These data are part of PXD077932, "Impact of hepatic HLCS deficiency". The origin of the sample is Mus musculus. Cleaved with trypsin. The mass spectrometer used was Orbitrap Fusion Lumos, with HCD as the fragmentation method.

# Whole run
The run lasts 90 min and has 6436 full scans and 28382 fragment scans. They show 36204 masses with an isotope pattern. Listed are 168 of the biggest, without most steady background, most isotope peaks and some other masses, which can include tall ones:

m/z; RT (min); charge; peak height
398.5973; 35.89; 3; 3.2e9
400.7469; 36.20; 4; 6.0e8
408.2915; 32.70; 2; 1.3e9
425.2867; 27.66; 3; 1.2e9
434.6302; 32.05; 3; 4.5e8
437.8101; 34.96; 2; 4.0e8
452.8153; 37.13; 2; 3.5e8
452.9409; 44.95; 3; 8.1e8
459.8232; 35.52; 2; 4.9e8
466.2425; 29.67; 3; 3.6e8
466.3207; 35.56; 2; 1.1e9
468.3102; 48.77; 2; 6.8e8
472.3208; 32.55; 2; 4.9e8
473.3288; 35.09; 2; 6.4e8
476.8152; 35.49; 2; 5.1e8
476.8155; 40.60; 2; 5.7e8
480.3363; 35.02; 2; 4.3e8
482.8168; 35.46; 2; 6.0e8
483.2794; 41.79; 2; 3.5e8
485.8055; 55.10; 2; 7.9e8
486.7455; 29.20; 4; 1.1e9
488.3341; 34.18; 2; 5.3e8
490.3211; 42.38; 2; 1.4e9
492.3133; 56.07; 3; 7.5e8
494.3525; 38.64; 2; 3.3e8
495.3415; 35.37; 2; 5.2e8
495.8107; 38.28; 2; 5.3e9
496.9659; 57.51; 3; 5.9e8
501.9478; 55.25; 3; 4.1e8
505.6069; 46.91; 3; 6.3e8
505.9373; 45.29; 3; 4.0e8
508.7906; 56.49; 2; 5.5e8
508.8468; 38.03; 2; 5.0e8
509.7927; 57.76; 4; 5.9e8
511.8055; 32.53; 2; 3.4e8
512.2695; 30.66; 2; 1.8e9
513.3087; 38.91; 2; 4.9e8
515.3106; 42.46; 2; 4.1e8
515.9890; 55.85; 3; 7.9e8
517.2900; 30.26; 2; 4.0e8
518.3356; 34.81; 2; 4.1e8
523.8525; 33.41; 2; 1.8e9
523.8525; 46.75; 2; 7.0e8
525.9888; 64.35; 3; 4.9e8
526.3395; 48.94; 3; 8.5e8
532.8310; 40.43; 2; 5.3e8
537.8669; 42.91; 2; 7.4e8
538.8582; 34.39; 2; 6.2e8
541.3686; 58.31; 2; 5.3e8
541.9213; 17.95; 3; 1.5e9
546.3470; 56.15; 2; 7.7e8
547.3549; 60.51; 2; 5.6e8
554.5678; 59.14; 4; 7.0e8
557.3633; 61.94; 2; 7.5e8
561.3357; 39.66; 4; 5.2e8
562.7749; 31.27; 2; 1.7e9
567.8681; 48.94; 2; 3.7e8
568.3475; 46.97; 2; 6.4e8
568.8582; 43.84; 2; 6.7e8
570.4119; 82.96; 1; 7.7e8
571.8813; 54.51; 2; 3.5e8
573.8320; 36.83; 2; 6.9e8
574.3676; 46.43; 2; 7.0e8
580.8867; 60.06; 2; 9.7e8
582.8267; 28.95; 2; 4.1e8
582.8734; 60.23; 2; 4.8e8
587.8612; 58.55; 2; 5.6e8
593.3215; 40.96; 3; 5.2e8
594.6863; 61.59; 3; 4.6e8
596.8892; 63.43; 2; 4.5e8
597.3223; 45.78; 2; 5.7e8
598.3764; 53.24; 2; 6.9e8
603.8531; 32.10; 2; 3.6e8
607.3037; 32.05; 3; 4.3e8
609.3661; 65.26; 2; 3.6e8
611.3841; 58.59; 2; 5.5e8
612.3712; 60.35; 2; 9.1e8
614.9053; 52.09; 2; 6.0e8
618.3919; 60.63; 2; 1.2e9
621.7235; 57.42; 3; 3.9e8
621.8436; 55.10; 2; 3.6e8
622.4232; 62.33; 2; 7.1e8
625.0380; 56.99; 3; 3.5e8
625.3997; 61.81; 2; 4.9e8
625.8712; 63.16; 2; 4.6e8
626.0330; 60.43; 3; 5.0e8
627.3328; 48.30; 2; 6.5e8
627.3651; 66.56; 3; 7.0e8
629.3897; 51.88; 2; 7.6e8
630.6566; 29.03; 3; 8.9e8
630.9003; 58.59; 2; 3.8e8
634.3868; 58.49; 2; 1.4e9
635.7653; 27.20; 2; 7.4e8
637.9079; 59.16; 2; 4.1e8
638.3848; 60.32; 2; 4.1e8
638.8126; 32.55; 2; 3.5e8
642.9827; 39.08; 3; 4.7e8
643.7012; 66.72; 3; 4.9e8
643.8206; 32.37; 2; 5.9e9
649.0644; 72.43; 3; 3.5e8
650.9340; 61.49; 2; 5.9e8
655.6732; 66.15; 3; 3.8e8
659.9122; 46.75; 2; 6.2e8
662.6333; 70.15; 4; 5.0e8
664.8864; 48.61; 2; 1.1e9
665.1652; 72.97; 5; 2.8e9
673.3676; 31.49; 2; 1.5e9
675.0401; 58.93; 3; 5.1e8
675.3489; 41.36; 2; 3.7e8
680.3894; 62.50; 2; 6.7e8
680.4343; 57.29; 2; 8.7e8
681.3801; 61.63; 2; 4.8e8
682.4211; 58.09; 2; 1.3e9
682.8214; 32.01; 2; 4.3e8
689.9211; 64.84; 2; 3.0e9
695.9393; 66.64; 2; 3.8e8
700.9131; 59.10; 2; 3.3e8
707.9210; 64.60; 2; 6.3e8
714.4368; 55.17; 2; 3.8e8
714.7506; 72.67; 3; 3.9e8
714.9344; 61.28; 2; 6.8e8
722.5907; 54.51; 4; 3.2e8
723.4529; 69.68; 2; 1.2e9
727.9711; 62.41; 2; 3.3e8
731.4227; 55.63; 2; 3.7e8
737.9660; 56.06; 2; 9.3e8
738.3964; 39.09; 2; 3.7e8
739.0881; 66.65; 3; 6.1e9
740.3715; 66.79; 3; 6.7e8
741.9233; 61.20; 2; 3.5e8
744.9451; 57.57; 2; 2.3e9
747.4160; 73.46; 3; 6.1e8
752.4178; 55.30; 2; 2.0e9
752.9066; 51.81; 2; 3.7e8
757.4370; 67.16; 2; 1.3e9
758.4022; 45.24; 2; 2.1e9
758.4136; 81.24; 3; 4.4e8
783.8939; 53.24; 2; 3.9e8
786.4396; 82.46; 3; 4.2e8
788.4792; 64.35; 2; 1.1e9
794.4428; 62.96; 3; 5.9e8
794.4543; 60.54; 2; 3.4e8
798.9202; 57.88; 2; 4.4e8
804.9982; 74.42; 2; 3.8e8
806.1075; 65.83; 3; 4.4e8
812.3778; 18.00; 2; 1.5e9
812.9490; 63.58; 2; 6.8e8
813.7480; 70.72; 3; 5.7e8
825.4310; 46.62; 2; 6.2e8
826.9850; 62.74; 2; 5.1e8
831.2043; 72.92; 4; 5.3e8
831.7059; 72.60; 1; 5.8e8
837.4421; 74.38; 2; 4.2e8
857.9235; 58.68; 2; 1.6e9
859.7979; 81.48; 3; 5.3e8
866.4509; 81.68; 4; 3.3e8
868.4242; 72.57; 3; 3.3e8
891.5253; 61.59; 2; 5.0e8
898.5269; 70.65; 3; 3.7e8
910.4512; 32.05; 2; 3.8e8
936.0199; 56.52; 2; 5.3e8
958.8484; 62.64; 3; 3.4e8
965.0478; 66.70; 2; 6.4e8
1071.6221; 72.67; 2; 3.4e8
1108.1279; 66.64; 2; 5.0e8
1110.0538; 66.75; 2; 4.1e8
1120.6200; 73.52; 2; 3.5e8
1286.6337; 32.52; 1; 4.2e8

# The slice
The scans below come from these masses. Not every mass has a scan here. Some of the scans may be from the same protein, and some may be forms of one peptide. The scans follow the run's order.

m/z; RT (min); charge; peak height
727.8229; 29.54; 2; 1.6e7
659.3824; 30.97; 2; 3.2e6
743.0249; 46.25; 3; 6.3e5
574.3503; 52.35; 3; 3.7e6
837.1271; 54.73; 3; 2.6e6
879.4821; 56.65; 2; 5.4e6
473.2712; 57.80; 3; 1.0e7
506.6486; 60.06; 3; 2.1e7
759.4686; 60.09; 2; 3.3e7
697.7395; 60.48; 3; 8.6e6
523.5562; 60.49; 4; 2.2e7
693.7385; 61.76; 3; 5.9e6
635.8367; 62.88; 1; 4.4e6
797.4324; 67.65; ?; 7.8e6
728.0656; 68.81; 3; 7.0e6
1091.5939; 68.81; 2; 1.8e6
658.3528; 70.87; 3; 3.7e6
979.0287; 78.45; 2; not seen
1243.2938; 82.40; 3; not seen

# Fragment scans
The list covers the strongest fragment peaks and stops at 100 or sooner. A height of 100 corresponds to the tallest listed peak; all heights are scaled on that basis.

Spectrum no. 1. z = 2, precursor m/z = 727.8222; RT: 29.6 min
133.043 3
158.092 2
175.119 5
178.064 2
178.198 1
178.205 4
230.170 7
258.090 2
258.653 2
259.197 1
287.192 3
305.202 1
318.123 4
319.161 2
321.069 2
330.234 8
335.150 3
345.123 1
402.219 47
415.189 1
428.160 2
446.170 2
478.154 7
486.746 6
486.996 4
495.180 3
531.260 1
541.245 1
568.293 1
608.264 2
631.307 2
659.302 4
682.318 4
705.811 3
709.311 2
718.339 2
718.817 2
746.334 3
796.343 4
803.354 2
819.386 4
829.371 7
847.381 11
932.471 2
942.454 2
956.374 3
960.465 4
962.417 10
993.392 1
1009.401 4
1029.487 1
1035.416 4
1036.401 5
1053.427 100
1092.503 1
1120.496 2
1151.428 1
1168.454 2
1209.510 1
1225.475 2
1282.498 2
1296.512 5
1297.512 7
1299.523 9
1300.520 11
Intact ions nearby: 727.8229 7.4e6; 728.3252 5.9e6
Fragment assignments: 133.043: C(cam) immonium, 158.092: y1-17, 175.119: y1, 230.170: whole tag, 258.090: int(PC(+57.02)), 259.197: a1, 287.192: b1, 318.123: y2-17, 321.069: int(C(+57.02)C(+57.02)), 335.150: y2, 345.123: int(PC(+57.02)S), 402.219: b2, 446.170: int(PC(+57.02)ST), 478.154: y3-17, 495.180: y3, 608.264: y4, 631.307: a4, 659.302: b4, 709.311: y5, 718.339: a5, 718.817: parent-18(2+), 746.334: b5, 796.343: y6, 819.386: a6, 829.371: b6-18, 847.381: b6, 932.471: a7, 942.454: b7-18, 956.374: y7, 960.465: b7, 1035.416: y8-18, 1036.401: y8-17, 1053.427: y8, 1092.503: a8, 1120.496: b8, 1151.428: y9-17, 1168.454: y9
Proposed sequence: (+229.16)-GDPC(+57.02)STIC(+57.02)C(+57.02)R (confidence 99%)

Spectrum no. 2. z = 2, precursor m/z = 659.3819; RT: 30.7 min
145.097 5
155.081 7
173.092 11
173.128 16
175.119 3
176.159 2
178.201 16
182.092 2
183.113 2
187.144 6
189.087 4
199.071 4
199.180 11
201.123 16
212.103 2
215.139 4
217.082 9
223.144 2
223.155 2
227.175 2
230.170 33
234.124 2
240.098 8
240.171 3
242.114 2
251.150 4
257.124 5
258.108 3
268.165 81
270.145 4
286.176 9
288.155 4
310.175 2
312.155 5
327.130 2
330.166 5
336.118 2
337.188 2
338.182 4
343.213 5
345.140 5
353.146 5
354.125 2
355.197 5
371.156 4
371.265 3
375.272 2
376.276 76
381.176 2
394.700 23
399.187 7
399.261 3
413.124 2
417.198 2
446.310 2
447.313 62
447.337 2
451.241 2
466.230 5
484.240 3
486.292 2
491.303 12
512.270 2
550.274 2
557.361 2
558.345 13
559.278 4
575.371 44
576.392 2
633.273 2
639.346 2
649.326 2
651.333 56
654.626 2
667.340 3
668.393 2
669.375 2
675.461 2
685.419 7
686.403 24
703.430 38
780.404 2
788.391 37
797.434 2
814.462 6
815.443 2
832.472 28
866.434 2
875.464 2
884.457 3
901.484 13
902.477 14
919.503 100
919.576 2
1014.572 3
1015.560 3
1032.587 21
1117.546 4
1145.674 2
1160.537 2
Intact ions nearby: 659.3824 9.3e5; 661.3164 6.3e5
Fragment assignments: 145.097: a2, 155.081: b2-18, 173.092: b2, 173.128: int(IS-28), 183.113: int(IS-18), 187.144: int(TI-28), 189.087: int(SE-28), 199.071: int(SE-18), 199.180: int(II-28), 201.123: int(IS), 215.139: int(TI), 217.082: int(SE), 227.175: int(II), 230.170: whole tag, 240.098: int(EQ-18), 257.124: int(QQ), 258.108: int(EQ), 268.165: b3-18, 286.176: b3, 312.155: int(ISE-18), 327.130: int(SEQ-18), 330.166: int(ISE), 345.140: int(SEQ), 371.265: a4, 376.276: y1, 399.261: b4, 447.313: y2, 486.292: b5, 557.361: y3-18, 558.345: y3-17, 575.371: y3, 685.419: y4-18, 686.403: y4-17, 703.430: y4, 814.462: y5-18, 815.443: y5-17, 832.472: y5, 902.477: y6-17, 919.503: y6, 1014.572: y7-18, 1015.560: y7-17, 1032.587: y7, 1145.674: y8
Proposed sequence: ATIISEQQAK(+229.16) (confidence 99%)

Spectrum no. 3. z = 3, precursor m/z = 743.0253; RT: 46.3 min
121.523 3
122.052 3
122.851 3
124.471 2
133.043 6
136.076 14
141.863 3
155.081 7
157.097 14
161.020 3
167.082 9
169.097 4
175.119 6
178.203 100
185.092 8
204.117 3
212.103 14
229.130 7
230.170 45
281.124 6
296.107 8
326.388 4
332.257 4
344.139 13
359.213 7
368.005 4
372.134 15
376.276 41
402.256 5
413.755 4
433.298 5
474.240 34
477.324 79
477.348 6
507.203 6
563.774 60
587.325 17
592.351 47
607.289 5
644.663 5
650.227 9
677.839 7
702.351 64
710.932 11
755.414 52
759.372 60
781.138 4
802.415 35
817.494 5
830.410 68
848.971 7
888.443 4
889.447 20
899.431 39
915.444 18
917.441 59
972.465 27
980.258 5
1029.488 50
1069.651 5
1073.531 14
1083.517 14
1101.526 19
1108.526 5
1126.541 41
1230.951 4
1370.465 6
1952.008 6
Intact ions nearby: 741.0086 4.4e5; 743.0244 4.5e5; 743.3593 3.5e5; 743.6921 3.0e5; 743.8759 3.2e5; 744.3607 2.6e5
Fragment assignments: 133.043: C(cam) immonium, 136.076: Y immonium, 155.081: int(PG), 157.097: int(SP-28), 167.082: int(SP-18), 185.092: int(SP), 212.103: int(PGG), 230.170: whole tag, 359.213: b1, 372.134: int(PGGC(+57.02)), 376.276: y1, 474.240: b2, 477.324: y2, 563.774: y8(2+), 587.325: b3, 592.351: y3, 607.289: y9(2+), 650.227: int(PGGC(+57.02)YD), 702.351: b4, 755.414: y4, 759.372: b5, 802.415: a6, 830.410: b6, 889.447: a7, 899.431: b7-18, 915.444: y5, 917.441: b7, 972.465: y6, 1029.488: y7, 1073.531: a9, 1083.517: b9-18, 1101.526: b9, 1108.526: y8-18, 1126.541: y8
Proposed sequence: (+229.16)-EDLN(+0.98)GASPSPGGC(+57.02)YDTK(+229.16) (confidence 99%)

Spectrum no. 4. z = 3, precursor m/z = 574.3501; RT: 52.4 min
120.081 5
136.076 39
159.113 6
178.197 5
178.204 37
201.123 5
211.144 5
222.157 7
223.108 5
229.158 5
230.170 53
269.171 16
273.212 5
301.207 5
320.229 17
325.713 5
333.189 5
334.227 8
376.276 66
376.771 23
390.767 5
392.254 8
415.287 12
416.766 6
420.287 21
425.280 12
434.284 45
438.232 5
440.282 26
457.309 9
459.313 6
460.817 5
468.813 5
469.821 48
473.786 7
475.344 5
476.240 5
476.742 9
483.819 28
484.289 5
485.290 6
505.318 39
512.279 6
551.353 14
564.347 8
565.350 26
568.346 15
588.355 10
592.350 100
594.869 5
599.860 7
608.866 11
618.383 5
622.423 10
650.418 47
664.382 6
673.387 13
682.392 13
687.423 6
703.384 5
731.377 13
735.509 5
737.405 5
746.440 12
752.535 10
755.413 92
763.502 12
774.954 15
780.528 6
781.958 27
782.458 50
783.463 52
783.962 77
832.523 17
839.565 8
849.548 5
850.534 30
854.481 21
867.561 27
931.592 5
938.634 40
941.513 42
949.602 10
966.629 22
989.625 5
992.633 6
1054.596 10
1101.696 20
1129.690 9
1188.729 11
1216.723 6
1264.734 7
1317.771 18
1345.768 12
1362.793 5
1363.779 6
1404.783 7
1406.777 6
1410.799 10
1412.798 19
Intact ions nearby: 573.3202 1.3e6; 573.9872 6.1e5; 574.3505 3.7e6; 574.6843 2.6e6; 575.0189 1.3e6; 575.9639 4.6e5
Fragment assignments: 136.076: Y immonium, 201.123: int(IS), 211.144: int(PL), 229.158: b2(2+), 230.170: whole tag, 269.171: b3-17(2+), 273.212: a1, 301.207: b1, 325.713: b4-17(2+), 334.227: b4(2+), 376.276: y1, 390.767: b5(2+), 425.280: b6-18(2+), 434.284: b6(2+), 440.282: b2-17, 457.309: b2, 483.819: b7(2+), 505.318: y2, 565.350: b8(2+), 568.346: parent-18(3+), 592.350: y3, 599.860: b9-18(2+), 608.866: b9(2+), 650.418: b4-17, 664.382: b10-18(2+), 673.387: b10(2+), 737.405: y4-18, 752.535: a5, 755.413: y4, 763.502: b5-17, 780.528: b5, 839.565: a6, 849.548: b6-18, 850.534: b6-17, 854.481: y5, 867.561: b6, 938.634: a7, 941.513: y6, 949.602: b7-17, 966.629: b7, 1054.596: y7, 1101.696: a8, 1129.690: b8, 1188.729: a9, 1216.723: b9, 1264.734: y9, 1317.771: a10, 1345.768: b10
Proposed sequence: (+229.16)-ARPLISVYSEK(+229.16) (confidence 99%)

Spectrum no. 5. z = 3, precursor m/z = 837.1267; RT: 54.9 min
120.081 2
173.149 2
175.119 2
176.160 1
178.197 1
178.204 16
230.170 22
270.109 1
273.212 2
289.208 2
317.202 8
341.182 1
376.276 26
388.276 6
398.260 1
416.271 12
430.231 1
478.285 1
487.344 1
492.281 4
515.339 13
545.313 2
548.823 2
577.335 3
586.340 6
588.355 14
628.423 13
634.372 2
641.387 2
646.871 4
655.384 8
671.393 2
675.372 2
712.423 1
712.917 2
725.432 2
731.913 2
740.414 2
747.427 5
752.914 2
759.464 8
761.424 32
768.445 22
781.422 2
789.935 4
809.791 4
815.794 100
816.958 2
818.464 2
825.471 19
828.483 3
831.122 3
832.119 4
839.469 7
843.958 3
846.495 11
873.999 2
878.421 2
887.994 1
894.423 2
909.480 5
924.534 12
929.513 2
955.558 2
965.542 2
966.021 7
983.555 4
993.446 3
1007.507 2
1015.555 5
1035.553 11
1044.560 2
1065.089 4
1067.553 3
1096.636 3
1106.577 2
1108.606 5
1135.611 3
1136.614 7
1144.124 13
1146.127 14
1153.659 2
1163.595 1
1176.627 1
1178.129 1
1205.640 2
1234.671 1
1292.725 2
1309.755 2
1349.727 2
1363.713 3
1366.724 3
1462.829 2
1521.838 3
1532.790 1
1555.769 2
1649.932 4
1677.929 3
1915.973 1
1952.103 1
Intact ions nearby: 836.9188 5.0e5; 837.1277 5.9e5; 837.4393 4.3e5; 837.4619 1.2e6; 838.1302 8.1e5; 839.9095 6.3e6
Fragment assignments: 230.170: whole tag, 270.109: int(PDG), 289.208: a1, 317.202: b1, 376.276: y1, 388.276: a2, 398.260: b2-18, 416.271: b2, 487.344: a3, 492.281: b7(2+), 515.339: b3, 548.823: b8(2+), 577.335: b9(2+), 588.355: y3, 628.423: b4, 646.871: b10-17(2+), 655.384: b10(2+), 671.393: y4-64, 752.914: b12-17(2+), 759.464: b5, 761.424: b12(2+), 768.445: y5-64, 781.422: b13-17(2+), 789.935: b13(2+), 815.794: parent-64(3+), 828.483: b6-18, 831.122: parent-18(3+), 839.469: b14(2+), 846.495: b6, 887.994: b15(2+), 924.534: y7-64, 955.558: a7, 965.542: b7-18, 983.555: b7, 1067.553: b18(2+), 1096.636: b8, 1136.614: y9-64, 1153.659: b9, 1292.725: b10-17, 1309.755: b10, 1462.829: y12-64, 1521.838: b12, 1649.932: a14, 1677.929: b14
Proposed sequence: (+229.16)-SVVLMSHLGRPDGVPM(+15.99)PDK(+229.16) (confidence 99%)

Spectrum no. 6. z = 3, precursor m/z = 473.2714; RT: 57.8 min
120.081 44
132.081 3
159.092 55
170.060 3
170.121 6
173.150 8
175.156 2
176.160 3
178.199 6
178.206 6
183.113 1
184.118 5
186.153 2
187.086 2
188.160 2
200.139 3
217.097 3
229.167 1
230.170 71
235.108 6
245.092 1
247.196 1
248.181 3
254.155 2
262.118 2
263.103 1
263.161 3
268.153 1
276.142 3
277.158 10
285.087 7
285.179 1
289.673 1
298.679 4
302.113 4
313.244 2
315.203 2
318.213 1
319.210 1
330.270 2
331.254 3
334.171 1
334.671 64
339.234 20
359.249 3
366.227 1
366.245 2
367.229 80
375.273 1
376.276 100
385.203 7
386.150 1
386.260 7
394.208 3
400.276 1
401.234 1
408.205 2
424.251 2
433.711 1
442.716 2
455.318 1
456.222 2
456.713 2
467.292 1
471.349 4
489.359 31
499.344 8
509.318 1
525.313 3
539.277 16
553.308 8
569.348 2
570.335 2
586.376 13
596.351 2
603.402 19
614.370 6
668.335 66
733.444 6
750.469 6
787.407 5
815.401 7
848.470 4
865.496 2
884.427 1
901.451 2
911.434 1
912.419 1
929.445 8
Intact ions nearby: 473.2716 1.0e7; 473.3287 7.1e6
Fragment assignments: 120.081: F immonium, 159.092: W immonium, 184.118: b1(2+), 230.170: whole tag, 235.108: int(DF-28), 262.118: int(FN), 263.103: int(DF), 268.153: b2-18(2+), 277.158: b2(2+), 302.113: int(WD), 334.671: b3(2+), 339.234: a1, 359.249: y1-17, 367.229: b1, 376.276: y1, 408.205: b4(2+), 424.251: y5-18(2+), 456.222: b5-18(2+), 456.713: b5-17(2+), 471.349: y2-18, 489.359: y2, 525.313: a2, 553.308: b2, 586.376: y3-17, 603.402: y3, 668.335: b3, 733.444: y4-17, 750.469: y4, 787.407: a4, 815.401: b4, 848.470: y5-17, 865.496: y5, 901.451: a5, 911.434: b5-18, 912.419: b5-17, 929.445: b5
Proposed sequence: (+229.16)-HWDFNIK(+229.16) (confidence 99%)

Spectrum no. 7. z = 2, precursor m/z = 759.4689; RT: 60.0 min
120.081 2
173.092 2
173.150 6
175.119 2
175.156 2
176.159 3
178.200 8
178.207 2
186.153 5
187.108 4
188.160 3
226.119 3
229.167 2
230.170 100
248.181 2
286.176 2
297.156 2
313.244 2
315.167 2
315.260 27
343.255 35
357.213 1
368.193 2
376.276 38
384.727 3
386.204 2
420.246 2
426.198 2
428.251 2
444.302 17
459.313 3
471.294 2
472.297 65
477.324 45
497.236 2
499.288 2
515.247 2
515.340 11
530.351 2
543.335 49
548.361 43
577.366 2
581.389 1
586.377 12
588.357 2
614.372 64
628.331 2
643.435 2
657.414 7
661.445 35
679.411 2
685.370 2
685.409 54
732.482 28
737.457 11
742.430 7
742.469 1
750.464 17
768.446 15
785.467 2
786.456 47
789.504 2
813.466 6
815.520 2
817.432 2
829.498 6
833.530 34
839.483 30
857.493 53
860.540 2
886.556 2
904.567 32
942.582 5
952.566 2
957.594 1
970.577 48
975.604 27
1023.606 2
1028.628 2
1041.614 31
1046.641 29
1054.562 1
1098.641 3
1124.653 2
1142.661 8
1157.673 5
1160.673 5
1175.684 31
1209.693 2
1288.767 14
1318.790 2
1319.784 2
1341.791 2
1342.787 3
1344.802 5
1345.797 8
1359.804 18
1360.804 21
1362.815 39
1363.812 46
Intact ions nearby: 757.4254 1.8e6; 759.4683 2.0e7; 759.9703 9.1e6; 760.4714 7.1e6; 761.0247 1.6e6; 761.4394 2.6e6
Fragment assignments: 173.092: int(AT), 230.170: whole tag, 286.176: int(TAL), 315.167: int(AAAT), 315.260: a1, 343.255: b1, 357.213: int(ATAL), 376.276: y1, 444.302: a2, 459.313: y2-18, 472.297: b2, 477.324: y2, 515.340: a3, 530.351: y3-18, 543.335: b3, 548.361: y3, 586.377: a4, 614.372: b4, 643.435: y4-18, 657.414: a5, 661.445: y4, 685.409: b5, 732.482: y5, 750.464: parent-18(2+), 768.446: b6-18, 786.456: b6, 815.520: y6-18, 829.498: a7, 833.530: y6, 839.483: b7-18, 857.493: b7, 886.556: y7-18, 904.567: y7, 942.582: a8, 952.566: b8-18, 957.594: y8-18, 970.577: b8, 975.604: y8, 1023.606: b9-18, 1028.628: y9-18, 1041.614: b9, 1046.641: y9, 1124.653: b10-18, 1142.661: b10, 1157.673: y10-18, 1175.684: y10
Proposed sequence: (+229.16)-LEAAATALATK(+229.16) (confidence 99%)

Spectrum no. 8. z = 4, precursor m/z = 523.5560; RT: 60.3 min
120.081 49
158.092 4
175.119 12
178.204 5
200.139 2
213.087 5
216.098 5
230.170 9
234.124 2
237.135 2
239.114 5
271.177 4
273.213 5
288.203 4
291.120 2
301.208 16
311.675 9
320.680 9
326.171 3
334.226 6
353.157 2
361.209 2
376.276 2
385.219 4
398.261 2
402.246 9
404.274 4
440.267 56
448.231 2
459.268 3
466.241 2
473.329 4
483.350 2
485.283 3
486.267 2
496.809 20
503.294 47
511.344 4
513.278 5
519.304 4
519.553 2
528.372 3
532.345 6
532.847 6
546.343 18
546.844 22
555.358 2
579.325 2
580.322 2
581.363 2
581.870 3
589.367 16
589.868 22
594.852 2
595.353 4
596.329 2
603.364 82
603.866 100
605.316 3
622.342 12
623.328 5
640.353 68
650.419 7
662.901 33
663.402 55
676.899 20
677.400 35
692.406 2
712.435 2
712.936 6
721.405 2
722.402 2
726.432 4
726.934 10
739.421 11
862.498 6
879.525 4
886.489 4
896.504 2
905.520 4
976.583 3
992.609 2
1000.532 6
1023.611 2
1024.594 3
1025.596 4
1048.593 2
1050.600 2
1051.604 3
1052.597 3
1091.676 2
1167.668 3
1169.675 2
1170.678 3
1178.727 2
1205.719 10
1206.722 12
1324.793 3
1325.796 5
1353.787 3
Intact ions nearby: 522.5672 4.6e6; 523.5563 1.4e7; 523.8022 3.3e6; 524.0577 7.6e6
Fragment assignments: 120.081: F immonium, 158.092: y1-17, 175.119: y1, 213.087: int(PD), 216.098: int(TN), 230.170: whole tag, 237.135: int(VH), 239.114: int(HT), 271.177: y2-17, 273.213: a1, 288.203: y2, 301.208: b1, 311.675: y5-18(2+), 320.680: y5(2+), 326.171: int(PDI), 334.226: b4(2+), 353.157: int(HTN), 361.209: y6-18(2+), 385.219: y3-17, 398.261: b2, 402.246: y3, 440.267: b6(2+), 466.241: int(HTNL), 483.350: a3, 485.283: y4-18, 486.267: y4-17, 496.809: b7(2+), 503.294: y4, 511.344: b3, 519.304: parent-17(4+), 519.553: parent-17(4+) isotope, 546.343: b8(2+), 546.844: b8(2+) isotope, 579.325: int(PIRPD), 594.852: b9-17(2+), 603.364: b9(2+), 603.866: b9(2+) isotope, 622.342: y5-18, 623.328: y5-17, 640.353: y5, 650.419: b4-17, 676.899: b10(2+), 692.406: int(PIRPDI), 721.405: y6-18, 722.402: y6-17, 726.432: b11(2+), 739.421: y6, 862.498: b6-17, 879.525: b6, 886.489: y7, 992.609: b7, 1000.532: y8, 1091.676: b8, 1205.719: b9, 1206.722: b9 isotope
Proposed sequence: (+229.16)-APIRPDIVNFVHTNLR (confidence 99%)

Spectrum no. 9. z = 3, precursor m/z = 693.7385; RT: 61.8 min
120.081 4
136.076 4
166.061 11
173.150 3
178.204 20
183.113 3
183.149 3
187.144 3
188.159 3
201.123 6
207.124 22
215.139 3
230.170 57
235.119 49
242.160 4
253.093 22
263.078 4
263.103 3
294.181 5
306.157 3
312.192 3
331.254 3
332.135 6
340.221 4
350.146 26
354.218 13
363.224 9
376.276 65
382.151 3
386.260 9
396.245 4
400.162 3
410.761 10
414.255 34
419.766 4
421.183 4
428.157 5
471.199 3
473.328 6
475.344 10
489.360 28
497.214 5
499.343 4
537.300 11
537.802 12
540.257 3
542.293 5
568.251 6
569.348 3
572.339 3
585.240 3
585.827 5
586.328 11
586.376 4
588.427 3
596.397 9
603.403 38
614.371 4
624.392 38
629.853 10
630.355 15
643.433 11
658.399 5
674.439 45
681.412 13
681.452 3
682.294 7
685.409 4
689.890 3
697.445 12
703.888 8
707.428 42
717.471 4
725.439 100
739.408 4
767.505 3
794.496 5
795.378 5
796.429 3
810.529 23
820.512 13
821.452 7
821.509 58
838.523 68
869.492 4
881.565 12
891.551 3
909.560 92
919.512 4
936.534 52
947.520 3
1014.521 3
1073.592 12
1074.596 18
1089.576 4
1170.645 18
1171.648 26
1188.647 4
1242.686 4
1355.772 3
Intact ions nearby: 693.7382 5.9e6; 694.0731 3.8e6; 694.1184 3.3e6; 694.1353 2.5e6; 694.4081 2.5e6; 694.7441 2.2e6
Fragment assignments: 120.081: F immonium, 187.144: int(LT-28), 207.124: int(PH-28), 215.139: int(LT), 230.170: whole tag, 235.119: int(PH), 253.093: int(HD), 263.103: int(DF), 294.181: int(PLT-18), 306.157: int(APH), 312.192: int(PLT), 350.146: int(PHD), 376.276: y1, 386.260: a2, 396.245: b2-18, 400.162: int(HDF), 414.255: b2, 421.183: int(APHD), 471.199: int(HDFA), 489.360: y2, 497.214: int(PHDF), 537.300: y7(2+), 537.802: y7(2+) isotope, 568.251: int(PHDFA), 572.339: b9(2+), 585.827: y8(2+), 586.376: y3-17, 596.397: a4, 603.403: y3, 624.392: b4, 629.853: b10(2+), 630.355: b10(2+) isotope, 674.439: y4, 682.294: int(PHDFAN), 697.445: a5, 707.428: b5-18, 725.439: b5, 810.529: a6, 820.512: b6-18, 821.509: y5, 838.523: b6, 881.565: a7, 891.551: b7-18, 909.560: b7, 919.512: y6-17, 936.534: y6, 1073.592: y7, 1170.645: y8
Proposed sequence: (+229.16)-PSPLTLAPHDFANIK(+229.16) (confidence 99%)

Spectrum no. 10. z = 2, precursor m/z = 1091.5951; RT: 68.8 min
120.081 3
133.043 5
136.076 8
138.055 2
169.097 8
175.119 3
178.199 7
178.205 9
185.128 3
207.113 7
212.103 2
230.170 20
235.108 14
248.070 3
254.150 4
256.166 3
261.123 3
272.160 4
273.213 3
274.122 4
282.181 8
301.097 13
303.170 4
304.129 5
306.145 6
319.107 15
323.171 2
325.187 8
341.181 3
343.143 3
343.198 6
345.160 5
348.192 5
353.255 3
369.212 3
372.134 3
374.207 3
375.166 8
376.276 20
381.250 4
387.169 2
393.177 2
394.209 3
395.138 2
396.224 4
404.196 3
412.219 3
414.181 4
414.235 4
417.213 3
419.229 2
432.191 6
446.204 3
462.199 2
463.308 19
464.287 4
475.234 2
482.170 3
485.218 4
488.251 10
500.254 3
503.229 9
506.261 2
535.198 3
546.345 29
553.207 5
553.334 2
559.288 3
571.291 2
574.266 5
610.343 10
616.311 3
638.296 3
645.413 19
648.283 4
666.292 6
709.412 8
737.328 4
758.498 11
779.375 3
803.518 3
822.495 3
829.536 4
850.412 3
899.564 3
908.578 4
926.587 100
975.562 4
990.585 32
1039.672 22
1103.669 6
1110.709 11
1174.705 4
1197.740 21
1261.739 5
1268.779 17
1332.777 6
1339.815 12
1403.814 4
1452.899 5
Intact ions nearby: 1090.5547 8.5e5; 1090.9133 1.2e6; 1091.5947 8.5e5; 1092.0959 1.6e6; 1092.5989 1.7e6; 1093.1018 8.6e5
Fragment assignments: 133.043: C(cam) immonium, 136.076: Y immonium, 207.113: a2, 230.170: whole tag, 235.108: b2, 254.150: int(SAL-18), 256.166: int(ALA), 272.160: int(SAL), 282.181: int(ALP), 301.097: int(C(+57.02)SA-18), 319.107: int(C(+57.02)SA), 343.198: int(SALA), 345.160: int(AIC(+57.02)), 348.192: b3, 369.212: int(SALP), 376.276: y1, 381.250: int(PALV), 432.191: int(AIC(+57.02)S), 463.308: y2, 546.345: y3-64, 610.343: y3, 638.296: a6, 645.413: y4-64, 648.283: b6-18, 666.292: b6, 709.412: y4, 758.498: y5-64, 779.375: b7, 822.495: y5, 829.536: y6-64, 850.412: b8, 926.587: y7-64, 990.585: y7, 1039.672: y8-64, 1103.669: y8, 1110.709: y9-64, 1174.705: y9, 1197.740: y10-64, 1261.739: y10, 1268.779: y11-64, 1332.777: y11, 1339.815: y12-64, 1403.814: y12, 1452.899: y13-64
Proposed sequence: YAIC(+57.02)SALAASALPALVM(+15.99)SK(+229.16) (confidence 99%)

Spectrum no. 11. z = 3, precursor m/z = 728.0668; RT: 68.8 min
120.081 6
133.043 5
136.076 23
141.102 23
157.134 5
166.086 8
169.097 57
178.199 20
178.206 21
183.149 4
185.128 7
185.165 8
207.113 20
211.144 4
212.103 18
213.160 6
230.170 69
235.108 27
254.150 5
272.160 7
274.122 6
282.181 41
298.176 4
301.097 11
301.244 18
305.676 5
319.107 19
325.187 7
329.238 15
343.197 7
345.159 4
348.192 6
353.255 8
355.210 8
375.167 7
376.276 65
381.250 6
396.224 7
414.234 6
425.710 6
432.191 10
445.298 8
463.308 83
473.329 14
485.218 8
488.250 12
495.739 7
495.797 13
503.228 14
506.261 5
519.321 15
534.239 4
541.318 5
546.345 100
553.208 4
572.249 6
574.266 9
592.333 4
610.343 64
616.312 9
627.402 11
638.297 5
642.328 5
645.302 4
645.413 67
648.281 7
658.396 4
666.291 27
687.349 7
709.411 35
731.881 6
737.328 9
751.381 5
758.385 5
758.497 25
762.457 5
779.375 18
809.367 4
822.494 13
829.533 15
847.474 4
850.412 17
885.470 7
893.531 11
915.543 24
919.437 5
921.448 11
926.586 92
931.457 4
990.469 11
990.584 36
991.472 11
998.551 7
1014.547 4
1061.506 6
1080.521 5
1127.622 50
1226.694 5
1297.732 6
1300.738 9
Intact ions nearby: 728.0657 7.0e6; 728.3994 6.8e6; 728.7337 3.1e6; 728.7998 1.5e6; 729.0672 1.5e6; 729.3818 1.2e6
The same neutral mass as scan 10, in a different charge state and at about the same time. Recurring here: scan 10's b7, b8, y1, y2, y3, y4, y5 and y7.
Fragment assignments: 133.043: C(cam) immonium, 136.076: Y immonium, 207.113: a2, 230.170: whole tag, 235.108: b2, 254.150: int(SAL-18), 272.160: int(SAL), 282.181: int(ALP), 301.097: int(C(+57.02)SA-18), 305.676: y3(2+), 319.107: int(C(+57.02)SA), 343.197: int(SALA), 345.159: int(AIC(+57.02)), 348.192: b3, 355.210: y4(2+), 376.276: y1, 381.250: int(PALV), 432.191: int(AIC(+57.02)S), 445.298: y2-18, 463.308: y2, 495.797: y7(2+), 546.345: y3-64, 592.333: y3-18, 610.343: y3, 638.297: a6, 645.413: y4-64, 648.281: b6-18, 666.291: b6, 709.411: y4, 751.381: a7, 758.497: y5-64, 779.375: b7, 822.494: y5, 829.533: y6-64, 850.412: b8, 893.531: y6, 921.448: b9, 926.586: y7-64, 990.469: b10-18, 990.584: y7, 991.472: b10-18 isotope, 1061.506: b11-18
Proposed sequence: YAIC(+57.02)SALAASALPALVM(+15.99)SK(+229.16) (confidence 99%)

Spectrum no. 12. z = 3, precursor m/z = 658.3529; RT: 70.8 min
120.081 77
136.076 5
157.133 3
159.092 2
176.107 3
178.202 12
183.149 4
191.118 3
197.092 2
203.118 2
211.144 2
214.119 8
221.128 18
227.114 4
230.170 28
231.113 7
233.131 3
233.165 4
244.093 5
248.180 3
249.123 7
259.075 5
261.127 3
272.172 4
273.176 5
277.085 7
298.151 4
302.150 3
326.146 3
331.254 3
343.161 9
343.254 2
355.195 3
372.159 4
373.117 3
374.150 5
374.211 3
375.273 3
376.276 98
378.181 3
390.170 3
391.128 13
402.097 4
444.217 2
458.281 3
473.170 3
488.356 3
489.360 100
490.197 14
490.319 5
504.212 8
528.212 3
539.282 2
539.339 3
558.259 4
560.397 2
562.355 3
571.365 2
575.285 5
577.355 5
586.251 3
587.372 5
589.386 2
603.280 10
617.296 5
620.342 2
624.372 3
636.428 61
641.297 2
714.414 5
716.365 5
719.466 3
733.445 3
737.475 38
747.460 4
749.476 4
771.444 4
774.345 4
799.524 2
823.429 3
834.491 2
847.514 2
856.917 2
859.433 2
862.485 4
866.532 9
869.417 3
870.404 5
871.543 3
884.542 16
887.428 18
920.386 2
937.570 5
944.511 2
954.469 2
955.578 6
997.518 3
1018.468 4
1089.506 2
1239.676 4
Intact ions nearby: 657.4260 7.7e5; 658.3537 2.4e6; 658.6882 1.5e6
Fragment assignments: 120.081: F immonium, 197.092: b2-17, 214.119: b2, 221.128: int(FT-28), 230.170: whole tag, 231.113: int(FT-18), 233.131: int(M(+15.99)I-28), 244.093: int(NE), 249.123: int(FT), 259.075: int(EM(+15.99)-18), 261.127: int(M(+15.99)I), 277.085: int(EM(+15.99)), 343.161: b3, 372.159: int(EM(+15.99)I-18), 373.117: int(NEM(+15.99)-18), 374.211: int(M(+15.99)II), 376.276: y1, 390.170: int(EM(+15.99)I), 391.128: int(NEM(+15.99)), 473.170: b4-17, 489.360: y2, 490.197: b4, 504.212: int(NEM(+15.99)I), 539.282: b5-64, 575.285: a5, 586.251: b5-17, 603.280: b5, 620.342: y10-18(2+), 636.428: y3, 716.365: b6, 719.466: y4-18, 737.475: y4, 823.429: b9-64, 859.433: a9, 866.532: y5-18, 869.417: b9-18, 870.404: b9-17, 884.542: y5, 887.428: b9, 937.570: y6-18, 954.469: b10-64, 955.578: y6, 1018.468: b10, 1089.506: b11, 1239.676: y10-18
Proposed sequence: VNEM(+15.99)IIGGGMAFTFLK(+229.16) (confidence 99%)

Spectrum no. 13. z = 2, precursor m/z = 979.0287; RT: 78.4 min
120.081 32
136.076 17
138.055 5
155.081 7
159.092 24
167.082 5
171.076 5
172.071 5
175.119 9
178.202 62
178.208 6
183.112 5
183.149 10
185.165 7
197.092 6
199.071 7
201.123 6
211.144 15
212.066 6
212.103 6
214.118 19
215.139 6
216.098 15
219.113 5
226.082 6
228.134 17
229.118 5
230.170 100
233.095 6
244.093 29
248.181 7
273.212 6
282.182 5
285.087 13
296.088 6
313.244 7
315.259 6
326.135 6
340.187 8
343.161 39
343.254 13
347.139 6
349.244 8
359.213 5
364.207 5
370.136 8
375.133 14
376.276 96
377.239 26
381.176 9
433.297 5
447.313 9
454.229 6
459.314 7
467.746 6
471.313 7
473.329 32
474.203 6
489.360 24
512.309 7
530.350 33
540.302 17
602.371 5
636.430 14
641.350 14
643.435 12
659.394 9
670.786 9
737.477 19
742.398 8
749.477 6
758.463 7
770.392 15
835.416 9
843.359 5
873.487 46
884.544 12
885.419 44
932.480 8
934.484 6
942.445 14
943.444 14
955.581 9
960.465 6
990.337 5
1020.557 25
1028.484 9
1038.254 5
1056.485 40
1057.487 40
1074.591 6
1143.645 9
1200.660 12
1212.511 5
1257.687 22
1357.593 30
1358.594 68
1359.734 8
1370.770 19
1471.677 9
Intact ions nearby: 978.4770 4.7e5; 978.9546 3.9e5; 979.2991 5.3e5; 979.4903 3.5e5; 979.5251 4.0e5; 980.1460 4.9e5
Compared with scan 12, this peptide measures about 15.99 Da lighter. The peaks in common include that scan's b2, b3, y1, y2, y3, y4, y5 and y6. Moved by the same mass: that scan's b4 to 474.203.
Fragment assignments: 120.081: F immonium, 172.071: int(GGG), 197.092: b2-17, 214.118: b2, 228.134: int(IGG), 230.170: whole tag, 326.135: b3-17, 343.161: b3, 375.133: int(NEM), 376.276: y1, 474.203: b4, 489.360: y2, 636.430: y3, 737.477: y4, 884.544: y5, 955.581: y6, 1056.485: b11-17, 1057.487: b11-17 isotope, 1143.645: y8, 1200.660: y9, 1257.687: y10, 1370.770: y11
Proposed sequence: VNEMIIGGGMAFTFLK(+229.16) (confidence 99%)

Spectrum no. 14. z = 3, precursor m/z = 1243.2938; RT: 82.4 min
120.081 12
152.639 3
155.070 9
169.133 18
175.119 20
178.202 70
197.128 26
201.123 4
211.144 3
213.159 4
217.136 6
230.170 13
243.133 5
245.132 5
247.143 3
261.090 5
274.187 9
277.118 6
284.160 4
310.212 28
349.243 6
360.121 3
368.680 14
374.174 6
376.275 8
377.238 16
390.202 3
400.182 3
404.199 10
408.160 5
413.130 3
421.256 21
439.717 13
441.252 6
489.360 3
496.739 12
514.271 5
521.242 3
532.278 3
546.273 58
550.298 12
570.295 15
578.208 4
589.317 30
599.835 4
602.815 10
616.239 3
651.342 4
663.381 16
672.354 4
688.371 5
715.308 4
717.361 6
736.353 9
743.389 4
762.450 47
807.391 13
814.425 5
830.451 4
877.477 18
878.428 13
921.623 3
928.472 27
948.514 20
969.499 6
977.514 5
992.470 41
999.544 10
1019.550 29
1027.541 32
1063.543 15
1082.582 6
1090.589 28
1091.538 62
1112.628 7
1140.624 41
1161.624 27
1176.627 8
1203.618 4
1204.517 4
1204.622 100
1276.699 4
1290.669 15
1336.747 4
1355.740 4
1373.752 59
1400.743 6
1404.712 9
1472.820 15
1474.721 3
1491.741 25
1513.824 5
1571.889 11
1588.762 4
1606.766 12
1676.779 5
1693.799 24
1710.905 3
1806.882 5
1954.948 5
Fragment assignments: 120.081: F immonium, 169.133: int(PV-28), 175.119: y1, 197.128: int(PV), 201.123: int(LS), 211.144: int(IP), 213.159: int(VI), 217.136: int(LM-28), 230.170: whole tag, 243.133: int(LE), 245.132: int(LM), 247.143: int(FV), 261.090: int(ME), 274.187: y2, 277.118: int(EF), 310.212: int(VIP), 349.243: a1, 360.121: int(PDM(+15.99)), 374.174: int(LME), 377.238: b1, 390.202: int(EFL), 408.160: int(MEF), 421.256: y3, 441.252: int(PVLM), 521.242: int(LMEF), 550.298: y4, 570.295: int(PVLME), 589.317: b3, 616.239: int(PDM(+15.99)AAN), 663.381: y5, 672.354: b4-64, 717.361: int(PVLMEF), 736.353: b4, 743.389: b5-64, 762.450: y6, 807.391: b5, 814.425: b6-64, 877.477: y7, 878.428: b6, 928.472: b7-64, 948.514: y8, 992.470: b7, 1019.550: y9, 1027.541: b8-64, 1063.543: a8, 1090.589: y10, 1091.538: b8, 1140.624: b9-64, 1161.624: y11, 1176.627: a9, 1204.622: b9, 1290.669: y12, 1336.747: b11-64, 1400.743: b11, 1404.712: y13, 1474.721: y14-17, 1491.741: y14, 1513.824: b12, 1588.762: y15-18, 1606.766: y15, 1676.779: y16-17, 1693.799: y16, 1806.882: y17
Proposed sequence: (+229.16)-FPDM(+15.99)AANVIPVLMEFLSDSNEAAAADVLEFVR at M+1 (confidence 99%)

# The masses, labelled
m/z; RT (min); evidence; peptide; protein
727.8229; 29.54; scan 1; (+229.16)-GDPC(+57.02)STIC(+57.02)C(+57.02)R; Plbd1
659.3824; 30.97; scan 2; ATIISEQQAK(+229.16); Stat5a (or a close relative)
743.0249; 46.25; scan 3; (+229.16)-EDLN(+0.98)GASPSPGGC(+57.02)YDTK(+229.16); Plbd1
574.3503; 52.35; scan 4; (+229.16)-ARPLISVYSEK(+229.16); Rpl4
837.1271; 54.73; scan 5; (+229.16)-SVVLMSHLGRPDGVPM(+15.99)PDK(+229.16); Pgk1
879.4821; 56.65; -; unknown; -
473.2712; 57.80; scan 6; (+229.16)-HWDFNIK(+229.16); Plbd1
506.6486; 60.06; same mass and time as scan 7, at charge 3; (+229.16)-LEAAATALATK(+229.16); Rpl4
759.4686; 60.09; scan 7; (+229.16)-LEAAATALATK(+229.16); Rpl4
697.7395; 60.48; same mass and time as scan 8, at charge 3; (+229.16)-APIRPDIVNFVHTNLR; Rpl4
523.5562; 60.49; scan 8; (+229.16)-APIRPDIVNFVHTNLR; Rpl4
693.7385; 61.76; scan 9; (+229.16)-PSPLTLAPHDFANIK(+229.16); Copb1
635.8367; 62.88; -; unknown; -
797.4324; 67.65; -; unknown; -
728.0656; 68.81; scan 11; YAIC(+57.02)SALAASALPALVM(+15.99)SK(+229.16); Rpl4
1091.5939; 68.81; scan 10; YAIC(+57.02)SALAASALPALVM(+15.99)SK(+229.16); Rpl4
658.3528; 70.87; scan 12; VNEM(+15.99)IIGGGMAFTFLK(+229.16); Pgk1
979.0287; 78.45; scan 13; VNEMIIGGGMAFTFLK(+229.16); Pgk1
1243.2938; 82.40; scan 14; (+229.16)-FPDM(+15.99)AANVIPVLMEFLSDSNEAAAADVLEFVR at M+1; Copb1

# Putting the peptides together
- Scans 1, 3 and 6: 3 peptides of Phospholipase B-like 1 (Plbd1, Q8VCI0). These scans cover residues 261-267 and 468-494 of its 550 residues.
- Scans 4, 7, 8, 10 and 11: 4 peptides of Large ribosomal subunit protein uL4 (Rpl4, Q9D8E6). These scans cover residues 4-14, 30-45, 122-140 and 354-364 of its 419 residues.
- Scans 5, 12 and 13: 2 peptides of Phosphoglycerate kinase 1 (Pgk1, P09411). These scans cover residues 57-75 and 231-246 of its 417 residues.
- Scans 9 and 14: 2 peptides of Coatomer subunit beta (Copb1, Q9JIF7). These scans cover residues 394-425 and 772-786 of its 953 residues.